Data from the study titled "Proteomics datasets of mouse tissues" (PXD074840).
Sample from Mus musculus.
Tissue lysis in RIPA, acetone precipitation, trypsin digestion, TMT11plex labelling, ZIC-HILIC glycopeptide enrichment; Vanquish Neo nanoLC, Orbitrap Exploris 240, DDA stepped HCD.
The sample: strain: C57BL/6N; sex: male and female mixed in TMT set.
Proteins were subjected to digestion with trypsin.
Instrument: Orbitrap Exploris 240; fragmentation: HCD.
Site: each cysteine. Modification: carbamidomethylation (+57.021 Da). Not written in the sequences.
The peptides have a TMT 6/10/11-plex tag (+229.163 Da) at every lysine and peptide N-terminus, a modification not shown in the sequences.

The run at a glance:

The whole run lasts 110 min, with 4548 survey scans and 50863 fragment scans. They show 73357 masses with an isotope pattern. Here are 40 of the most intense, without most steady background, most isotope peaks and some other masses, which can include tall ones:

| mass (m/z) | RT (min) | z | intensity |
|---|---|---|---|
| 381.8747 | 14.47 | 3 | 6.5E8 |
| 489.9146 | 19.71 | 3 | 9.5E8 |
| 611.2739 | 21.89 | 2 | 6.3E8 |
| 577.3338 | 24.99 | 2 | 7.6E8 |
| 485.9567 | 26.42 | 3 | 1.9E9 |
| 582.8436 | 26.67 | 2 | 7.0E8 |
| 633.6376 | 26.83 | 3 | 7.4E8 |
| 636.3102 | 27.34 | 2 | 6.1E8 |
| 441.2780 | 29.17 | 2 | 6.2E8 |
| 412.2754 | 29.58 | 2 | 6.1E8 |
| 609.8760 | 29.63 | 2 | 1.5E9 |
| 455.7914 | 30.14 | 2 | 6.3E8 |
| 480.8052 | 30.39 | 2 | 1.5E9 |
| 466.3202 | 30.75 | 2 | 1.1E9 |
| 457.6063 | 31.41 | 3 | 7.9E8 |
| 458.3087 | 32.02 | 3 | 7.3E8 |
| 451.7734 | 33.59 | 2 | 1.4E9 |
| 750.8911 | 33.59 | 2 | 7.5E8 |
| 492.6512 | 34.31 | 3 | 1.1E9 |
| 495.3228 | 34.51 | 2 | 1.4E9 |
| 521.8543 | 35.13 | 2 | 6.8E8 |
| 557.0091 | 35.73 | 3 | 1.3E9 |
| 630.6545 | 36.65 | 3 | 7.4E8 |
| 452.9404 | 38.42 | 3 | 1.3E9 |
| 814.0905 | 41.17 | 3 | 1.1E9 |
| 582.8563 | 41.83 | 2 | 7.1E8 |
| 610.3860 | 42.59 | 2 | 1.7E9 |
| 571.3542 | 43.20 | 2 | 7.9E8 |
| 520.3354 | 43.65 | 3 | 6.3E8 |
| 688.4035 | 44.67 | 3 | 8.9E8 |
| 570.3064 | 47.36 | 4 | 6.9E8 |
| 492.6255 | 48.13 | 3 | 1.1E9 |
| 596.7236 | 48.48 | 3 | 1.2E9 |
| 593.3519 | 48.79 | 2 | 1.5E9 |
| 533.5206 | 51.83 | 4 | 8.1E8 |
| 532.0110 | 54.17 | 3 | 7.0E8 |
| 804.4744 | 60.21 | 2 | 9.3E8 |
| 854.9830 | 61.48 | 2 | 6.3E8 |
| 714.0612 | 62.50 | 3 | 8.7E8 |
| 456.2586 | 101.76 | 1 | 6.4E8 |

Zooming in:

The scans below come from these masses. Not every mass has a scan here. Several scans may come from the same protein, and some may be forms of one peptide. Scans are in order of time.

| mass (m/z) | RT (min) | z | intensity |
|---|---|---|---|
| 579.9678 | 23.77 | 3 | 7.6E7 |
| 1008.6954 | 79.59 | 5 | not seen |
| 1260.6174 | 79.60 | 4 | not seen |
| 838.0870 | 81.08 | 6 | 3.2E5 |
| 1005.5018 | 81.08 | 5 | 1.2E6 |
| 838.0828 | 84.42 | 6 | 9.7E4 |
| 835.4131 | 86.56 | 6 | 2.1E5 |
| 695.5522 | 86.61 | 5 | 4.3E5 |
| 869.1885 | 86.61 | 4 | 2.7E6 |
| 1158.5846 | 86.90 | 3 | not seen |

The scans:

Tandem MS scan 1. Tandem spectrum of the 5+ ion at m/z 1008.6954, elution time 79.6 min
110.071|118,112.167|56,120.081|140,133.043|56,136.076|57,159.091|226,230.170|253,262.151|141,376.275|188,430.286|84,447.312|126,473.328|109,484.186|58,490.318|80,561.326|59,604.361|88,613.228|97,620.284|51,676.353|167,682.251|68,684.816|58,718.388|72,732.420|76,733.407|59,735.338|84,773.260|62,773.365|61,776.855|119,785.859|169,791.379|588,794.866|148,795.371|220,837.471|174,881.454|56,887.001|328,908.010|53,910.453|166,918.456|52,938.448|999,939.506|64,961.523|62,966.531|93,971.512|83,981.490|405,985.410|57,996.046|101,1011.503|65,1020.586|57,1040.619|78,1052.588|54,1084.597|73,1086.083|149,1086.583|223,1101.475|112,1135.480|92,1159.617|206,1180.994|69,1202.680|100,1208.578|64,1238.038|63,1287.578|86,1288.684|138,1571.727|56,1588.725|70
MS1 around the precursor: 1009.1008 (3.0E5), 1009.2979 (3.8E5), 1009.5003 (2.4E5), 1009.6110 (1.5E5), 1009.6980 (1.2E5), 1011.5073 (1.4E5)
Suggested sequence: DYWTYHGSFTTPPCEECIVWLLLKEPM[Oxidation]TVSSDQM[Oxidation]AK
Probability: 0.60
Annotated peaks:
imm(H) 110.071
imm(F) 120.081
imm(C(cam)) 133.043
imm(Y) 136.076
imm(W) 159.091
cleaved tag 230.170
y1+ 376.275
y2-NH3+ 430.286
y2+ 447.312
internal-PPCE 484.186
internal-PPCEE 613.228
b8++ 620.284
b9-H2O++ 684.816
b10-H2O++ 735.338
internal-PPCEEC 773.260
b11-H2O++ 785.859
b11++ 794.866
b11++ 13C 795.371
y13-CH4SO++ 939.506
y13++ 971.512
y7+ 1011.503
y15-CH4SO++ 1052.588
y15++ 1084.597
b17++ 1180.994
b11+ 1588.725

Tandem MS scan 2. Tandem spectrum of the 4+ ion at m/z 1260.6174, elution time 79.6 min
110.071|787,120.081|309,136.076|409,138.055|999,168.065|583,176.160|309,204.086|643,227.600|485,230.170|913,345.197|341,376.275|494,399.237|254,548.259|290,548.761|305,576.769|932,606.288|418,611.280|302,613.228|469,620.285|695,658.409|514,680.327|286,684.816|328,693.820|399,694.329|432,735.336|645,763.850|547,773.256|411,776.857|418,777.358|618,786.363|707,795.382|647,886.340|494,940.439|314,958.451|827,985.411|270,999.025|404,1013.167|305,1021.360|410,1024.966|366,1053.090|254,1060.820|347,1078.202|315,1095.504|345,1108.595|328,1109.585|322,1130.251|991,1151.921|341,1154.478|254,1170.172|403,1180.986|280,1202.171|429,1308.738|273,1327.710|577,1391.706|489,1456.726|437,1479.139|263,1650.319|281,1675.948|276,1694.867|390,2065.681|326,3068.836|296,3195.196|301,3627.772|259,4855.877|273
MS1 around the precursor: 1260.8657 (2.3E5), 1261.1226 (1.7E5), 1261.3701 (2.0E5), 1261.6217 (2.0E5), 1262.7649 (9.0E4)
Suggested sequence: DYWTYHGSFTTPPCEECIVWLLLKEPM[Oxidation]TVSSDQM[Oxidation]AK
Probability: 0.90
Annotated peaks:
imm(H) 110.071
imm(F) 120.081
imm(Y) 136.076
cleaved tag 230.170
b1+ 345.197
y1+ 376.275
internal-IVW 399.237
b6++ 548.259
b6++ 13C 548.761
b7++ 576.769
b8-H2O++ 611.280
internal-PPCEE 613.228
b8++ 620.285
y4-CH4SO+ 658.409
b9-H2O++ 684.816
b9++ 693.820
b10-H2O++ 735.336
internal-PPCEEC 773.256
b4+ 795.382
b5-H2O+ 940.439
b5+ 958.451
b6+ 1095.504
b17++ 1180.986
y11-CH4SO+ 1391.706

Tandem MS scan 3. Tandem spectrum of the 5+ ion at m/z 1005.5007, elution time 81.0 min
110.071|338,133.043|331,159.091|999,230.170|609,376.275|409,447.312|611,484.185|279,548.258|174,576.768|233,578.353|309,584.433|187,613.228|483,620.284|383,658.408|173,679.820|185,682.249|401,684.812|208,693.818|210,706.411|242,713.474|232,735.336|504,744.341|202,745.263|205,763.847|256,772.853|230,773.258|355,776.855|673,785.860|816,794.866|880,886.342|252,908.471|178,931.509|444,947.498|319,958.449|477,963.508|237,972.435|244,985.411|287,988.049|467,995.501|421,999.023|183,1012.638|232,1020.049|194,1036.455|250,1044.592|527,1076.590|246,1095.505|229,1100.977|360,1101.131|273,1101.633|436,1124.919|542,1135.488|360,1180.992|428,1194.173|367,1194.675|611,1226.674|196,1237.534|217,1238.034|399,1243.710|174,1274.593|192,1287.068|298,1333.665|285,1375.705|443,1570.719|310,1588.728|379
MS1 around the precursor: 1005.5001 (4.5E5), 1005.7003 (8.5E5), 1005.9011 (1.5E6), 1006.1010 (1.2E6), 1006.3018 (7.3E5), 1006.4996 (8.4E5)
Relative to scan 2, this peptide measures about 15.97 Da lighter. The peaks in common include scan 2's b5+, b6+, b6++, b7++, b8++, b9++, b17++ and y1+.
Suggested sequence: DYWTYHGSFTTPPCEECIVWLLLKEPM[Oxidation]TVSSDQMAK
Probability: 0.99
Annotated peaks:
imm(H) 110.071
imm(C(cam)) 133.043
imm(W) 159.091
cleaved tag 230.170
y1+ 376.275
y2+ 447.312
internal-PPCE 484.185
b6++ 548.258
b7++ 576.768
y3+ 578.353
internal-LLK 584.433
internal-PPCEE 613.228
b8++ 620.284
b9-H2O++ 684.812
b9++ 693.818
y4+ 706.411
internal-LLKE 713.474
b10-H2O++ 735.336
b10++ 744.341
internal-PPCEEC 773.258
b11-H2O++ 785.860
b11++ 794.866
y6+ 908.471
y13-CH4SO++ 931.509
b5+ 958.449
y13++ 963.508
y14-CH4SO++ 988.049
y7+ 995.501
y14++ 1020.049
b15++ 1036.455
y15-CH4SO++ 1044.592
y15++ 1076.590
b6+ 1095.505
b16++ 1100.977
b17++ 1180.992
b18++ 1237.534
b18++ 13C 1238.034
b19++ 1287.068
y11-CH4SO+ 1375.705
b11-H2O+ 1570.719
b11+ 1588.728

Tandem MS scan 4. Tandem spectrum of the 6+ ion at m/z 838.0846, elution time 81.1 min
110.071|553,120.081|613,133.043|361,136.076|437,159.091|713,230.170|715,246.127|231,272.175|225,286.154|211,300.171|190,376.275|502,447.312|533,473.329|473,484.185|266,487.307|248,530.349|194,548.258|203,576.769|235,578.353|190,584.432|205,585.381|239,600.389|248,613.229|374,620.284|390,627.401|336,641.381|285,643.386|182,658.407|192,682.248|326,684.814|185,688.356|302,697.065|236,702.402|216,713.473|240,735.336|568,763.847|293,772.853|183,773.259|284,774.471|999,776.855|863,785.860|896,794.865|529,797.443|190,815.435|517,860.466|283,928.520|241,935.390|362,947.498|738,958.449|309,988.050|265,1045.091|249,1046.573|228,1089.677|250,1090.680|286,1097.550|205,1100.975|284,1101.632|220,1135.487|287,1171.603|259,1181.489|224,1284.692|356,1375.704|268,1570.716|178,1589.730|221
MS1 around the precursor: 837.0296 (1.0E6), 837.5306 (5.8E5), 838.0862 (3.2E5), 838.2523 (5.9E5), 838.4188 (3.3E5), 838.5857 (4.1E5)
Same neutral mass as scan 3, at another charge and at about the same time. The peaks in common include scan 3's b6++, b7++, b8++, b11++, b16++, y1+, y2+ and y3+.
Suggested sequence: DYWTYHGSFTTPPCEECIVWLLLKEPM[Oxidation]TVSSDQMAK
Probability: 0.85
Annotated peaks:
imm(H) 110.071
imm(F) 120.081
imm(C(cam)) 133.043
imm(Y) 136.076
imm(W) 159.091
cleaved tag 230.170
y1+ 376.275
y2+ 447.312
internal-PPCE 484.185
b6++ 548.258
b7++ 576.769
y3+ 578.353
internal-LLK 584.432
internal-LKE 600.389
internal-PPCEE 613.229
b8++ 620.284
b9-H2O++ 684.814
internal-LLKE 713.473
b10-H2O++ 735.336
internal-PPCEEC 773.259
b11-H2O++ 785.860
b11++ 794.865
b5+ 958.449
b16++ 1100.975
y11-CH4SO+ 1375.704
b11-H2O+ 1570.716
Probable co-eluting peptide: VGIGAFPTEQINEIGDLLQNR (3+), giving b5+ 627.401, y5+ 643.386, b6+ 774.471, y7+ 815.435, y8+ 928.520, y10+ 1171.603, y11+ 1284.692

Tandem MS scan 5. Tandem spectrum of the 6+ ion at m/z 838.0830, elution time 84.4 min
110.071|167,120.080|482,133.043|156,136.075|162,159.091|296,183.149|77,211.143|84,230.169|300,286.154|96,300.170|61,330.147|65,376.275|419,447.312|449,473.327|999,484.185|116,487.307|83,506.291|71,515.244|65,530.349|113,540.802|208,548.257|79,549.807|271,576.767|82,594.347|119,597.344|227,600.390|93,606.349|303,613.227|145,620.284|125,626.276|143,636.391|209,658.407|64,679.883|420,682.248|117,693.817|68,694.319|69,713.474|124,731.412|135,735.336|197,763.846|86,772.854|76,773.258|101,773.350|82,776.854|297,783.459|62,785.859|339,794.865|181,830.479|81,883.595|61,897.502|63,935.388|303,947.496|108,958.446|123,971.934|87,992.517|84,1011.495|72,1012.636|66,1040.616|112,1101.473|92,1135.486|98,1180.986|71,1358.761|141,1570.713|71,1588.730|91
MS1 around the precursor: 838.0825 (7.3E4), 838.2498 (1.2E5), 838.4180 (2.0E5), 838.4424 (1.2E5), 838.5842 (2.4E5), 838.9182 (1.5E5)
The same precursor as scan 4, but 3 min later. A modification may sit on another residue here, which would move the fragments between the two sites. Recurring here: scan 4's b5+, b6++, b7++, b8++, b11++, y1+ and y2+.
Suggested sequence: DYWTYHGSFTTPPCEECIVWLLLKEPMTVSSDQM[Oxidation]AK
Probability: 0.90
Annotated peaks:
imm(H) 110.071
imm(F) 120.080
imm(C(cam)) 133.043
imm(Y) 136.075
imm(W) 159.091
cleaved tag 230.169
internal-PMT 330.147
y1+ 376.275
y2+ 447.312
internal-PPCE 484.185
y3-CH4SO+ 530.349
b6++ 548.257
b7++ 576.767
y3+ 594.347
internal-LKE 600.390
internal-PPCEE 613.227
b8++ 620.284
y4-CH4SO+ 658.407
b9++ 693.817
b9++ 13C 694.319
internal-LLKE 713.474
b10-H2O++ 735.336
internal-PPCEEC 773.258
b11-H2O++ 785.859
b11++ 794.865
y7-CH4SO+ 947.496
b5+ 958.446
b14++ 971.934
y7+ 1011.495
b17++ 1180.986
b11-H2O+ 1570.713
b11+ 1588.730

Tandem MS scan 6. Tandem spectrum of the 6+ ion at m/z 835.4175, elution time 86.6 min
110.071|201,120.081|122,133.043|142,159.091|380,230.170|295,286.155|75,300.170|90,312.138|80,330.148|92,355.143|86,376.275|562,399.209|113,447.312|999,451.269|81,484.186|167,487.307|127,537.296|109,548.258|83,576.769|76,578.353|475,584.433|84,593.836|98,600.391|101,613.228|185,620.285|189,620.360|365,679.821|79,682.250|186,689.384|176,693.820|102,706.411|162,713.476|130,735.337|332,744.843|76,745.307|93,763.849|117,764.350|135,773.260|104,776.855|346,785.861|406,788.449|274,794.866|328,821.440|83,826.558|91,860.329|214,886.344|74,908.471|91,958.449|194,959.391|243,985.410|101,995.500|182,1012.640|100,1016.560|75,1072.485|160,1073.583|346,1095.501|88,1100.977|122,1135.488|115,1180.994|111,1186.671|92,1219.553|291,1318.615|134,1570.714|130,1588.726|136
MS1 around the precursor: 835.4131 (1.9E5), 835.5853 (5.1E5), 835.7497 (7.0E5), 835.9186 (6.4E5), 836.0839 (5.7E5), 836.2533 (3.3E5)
Against scan 5, this peptide measures about 15.99 Da lighter. The peaks in common include scan 5's b7++, b8++, b9++, b11+, b11++, b17++, y1+ and y2+. Moved by the same mass: scan 5's y3+ to 578.353, y7+ to 995.500.
Suggested sequence: DYWTYHGSFTTPPCEECIVWLLLKEPMTVSSDQMAK
Probability: 0.90
Annotated peaks:
imm(H) 110.071
imm(F) 120.081
imm(C(cam)) 133.043
imm(W) 159.091
cleaved tag 230.170
internal-VW 286.155
internal-WL 300.170
internal-PMT-H2O 312.138
internal-PMT 330.148
internal-PPC 355.143
y1+ 376.275
y2+ 447.312
internal-PPCE 484.186
internal-KE 487.307
b6++ 548.258
b7++ 576.769
y3+ 578.353
internal-LLK 584.433
internal-LKE 600.391
internal-PPCEE 613.228
b8++ 620.285
y4-NH3+ 689.384
b9++ 693.820
y4+ 706.411
internal-LLKE 713.476
b10-H2O++ 735.337
internal-PPCEEC 773.260
b11-H2O++ 785.861
b11++ 794.866
y5+ 821.440
y6+ 908.471
b5+ 958.449
y7+ 995.500
b6+ 1095.501
b16++ 1100.977
b17++ 1180.994
b11-H2O+ 1570.714
b11+ 1588.726

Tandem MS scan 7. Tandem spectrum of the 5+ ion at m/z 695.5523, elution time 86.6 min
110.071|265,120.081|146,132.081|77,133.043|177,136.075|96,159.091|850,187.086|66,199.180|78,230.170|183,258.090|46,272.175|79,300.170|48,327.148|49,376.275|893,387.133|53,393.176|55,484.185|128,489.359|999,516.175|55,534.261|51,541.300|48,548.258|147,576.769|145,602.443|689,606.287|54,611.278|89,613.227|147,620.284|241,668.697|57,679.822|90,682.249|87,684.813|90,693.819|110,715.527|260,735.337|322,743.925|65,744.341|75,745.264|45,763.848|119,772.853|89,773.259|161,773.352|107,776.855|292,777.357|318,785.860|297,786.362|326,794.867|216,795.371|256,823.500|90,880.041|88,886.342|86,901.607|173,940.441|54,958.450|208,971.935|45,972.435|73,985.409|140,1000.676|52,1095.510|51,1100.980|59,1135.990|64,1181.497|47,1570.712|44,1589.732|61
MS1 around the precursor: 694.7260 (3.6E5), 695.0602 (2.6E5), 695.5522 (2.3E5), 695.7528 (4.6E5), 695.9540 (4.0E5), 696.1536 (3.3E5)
Relative to scan 6, the neutral mass is about 1533.74 Da lighter. Recurring here: that scan's b6+, b6++, b7++, b8++, b9++, b11++, b16++ and y1+.
Suggested sequence: DYWTYHGSFTTPPCEECIVWLLLK
Probability: 0.99
Annotated peaks:
imm(H) 110.071
imm(F) 120.081
imm(C(cam)) 133.043
imm(Y) 136.075
imm(W) 159.091
cleaved tag 230.170
internal-PC 258.090
internal-WL-CO 272.175
internal-WL 300.170
y1+ 376.275
internal-PCE 387.133
internal-GSFT 393.176
internal-PPCE 484.185
y2+ 489.359
internal-PCEE 516.175
b6++ 548.258
b7++ 576.769
y3+ 602.443
b8-H2O++ 611.278
internal-PPCEE 613.227
b8++ 620.284
b9-H2O++ 684.813
b9++ 693.819
y4+ 715.527
b10-H2O++ 735.337
b10++ 744.341
internal-PPCEEC 773.259
b11-H2O++ 785.860
b11-H2O++ 13C 786.362
b11++ 794.867
b11++ 13C 795.371
y5+ 901.607
b5-H2O+ 940.441
b5+ 958.450
b14++ 971.935
b14++ 13C 972.435
y6+ 1000.676
b6+ 1095.510
b16++ 1100.980
b11-H2O+ 1570.712

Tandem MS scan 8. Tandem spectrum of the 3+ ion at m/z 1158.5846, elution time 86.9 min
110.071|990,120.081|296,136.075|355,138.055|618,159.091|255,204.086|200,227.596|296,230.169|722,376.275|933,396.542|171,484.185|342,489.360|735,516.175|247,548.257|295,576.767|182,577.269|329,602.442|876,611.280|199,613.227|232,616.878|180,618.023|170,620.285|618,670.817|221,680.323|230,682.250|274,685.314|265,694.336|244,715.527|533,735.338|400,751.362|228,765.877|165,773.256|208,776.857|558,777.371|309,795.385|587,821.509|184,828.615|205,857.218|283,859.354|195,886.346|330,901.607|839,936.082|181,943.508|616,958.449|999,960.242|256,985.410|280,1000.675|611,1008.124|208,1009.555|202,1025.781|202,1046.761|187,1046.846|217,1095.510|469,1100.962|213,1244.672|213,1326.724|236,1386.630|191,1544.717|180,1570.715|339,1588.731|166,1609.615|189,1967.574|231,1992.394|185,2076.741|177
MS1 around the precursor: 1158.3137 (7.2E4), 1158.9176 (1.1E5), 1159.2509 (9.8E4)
The same neutral mass as scan 7, in a different charge state and at about the same time. The peaks in common include scan 7's b7++, b8++, y1+, y2+, y3+, y4+, y5+ and y6+.
Suggested sequence: DYWTYHGSFTTPPCEECIVWLLLK
Probability: 0.99
Annotated peaks:
imm(H) 110.071
imm(F) 120.081
imm(Y) 136.075
imm(W) 159.091
cleaved tag 230.169
y1+ 376.275
internal-PPCE 484.185
y2+ 489.360
internal-PCEE 516.175
b6++ 548.257
b7++ 576.767
y3+ 602.442
b8-H2O++ 611.280
internal-PPCEE 613.227
b8++ 620.285
b3+ 694.336
y4+ 715.527
b10-H2O++ 735.338
internal-PPCEEC 773.256
b4-H2O+ 777.371
b4+ 795.385
y5+ 901.607
y13++ 943.508
b5+ 958.449
y6+ 1000.675
b6+ 1095.510
b9+ 1386.630
b11-H2O+ 1570.715
b11+ 1588.731

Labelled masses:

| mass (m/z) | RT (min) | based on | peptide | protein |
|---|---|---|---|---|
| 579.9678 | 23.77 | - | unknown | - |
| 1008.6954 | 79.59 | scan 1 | DYWTYHGSFTTPPCEECIVWLLLKEPM[Oxidation]TVSSDQM[Oxidation]AK (uncertain) | Ca3, if the peptide is right |
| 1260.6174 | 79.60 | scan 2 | DYWTYHGSFTTPPCEECIVWLLLKEPM[Oxidation]TVSSDQM[Oxidation]AK | Ca3 |
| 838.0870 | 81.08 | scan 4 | DYWTYHGSFTTPPCEECIVWLLLKEPM[Oxidation]TVSSDQMAK | Ca3 |
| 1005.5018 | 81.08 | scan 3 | DYWTYHGSFTTPPCEECIVWLLLKEPM[Oxidation]TVSSDQMAK | Ca3 |
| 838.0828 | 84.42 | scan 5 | DYWTYHGSFTTPPCEECIVWLLLKEPMTVSSDQM[Oxidation]AK | Ca3 |
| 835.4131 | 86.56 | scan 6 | DYWTYHGSFTTPPCEECIVWLLLKEPMTVSSDQMAK | Ca3 |
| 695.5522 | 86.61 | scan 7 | DYWTYHGSFTTPPCEECIVWLLLK | Ca3 |
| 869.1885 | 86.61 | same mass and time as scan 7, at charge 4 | DYWTYHGSFTTPPCEECIVWLLLK | Ca3 |
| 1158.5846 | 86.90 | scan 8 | DYWTYHGSFTTPPCEECIVWLLLK | Ca3 |

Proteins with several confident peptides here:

- Scans 2, 3, 4, 5, 6, 7 and 8: 2 peptides of Carbonic anhydrase 3 (Ca3, P16015). These scans cover residues 189-224 of its 260 residues. Scan 1 may belong here too.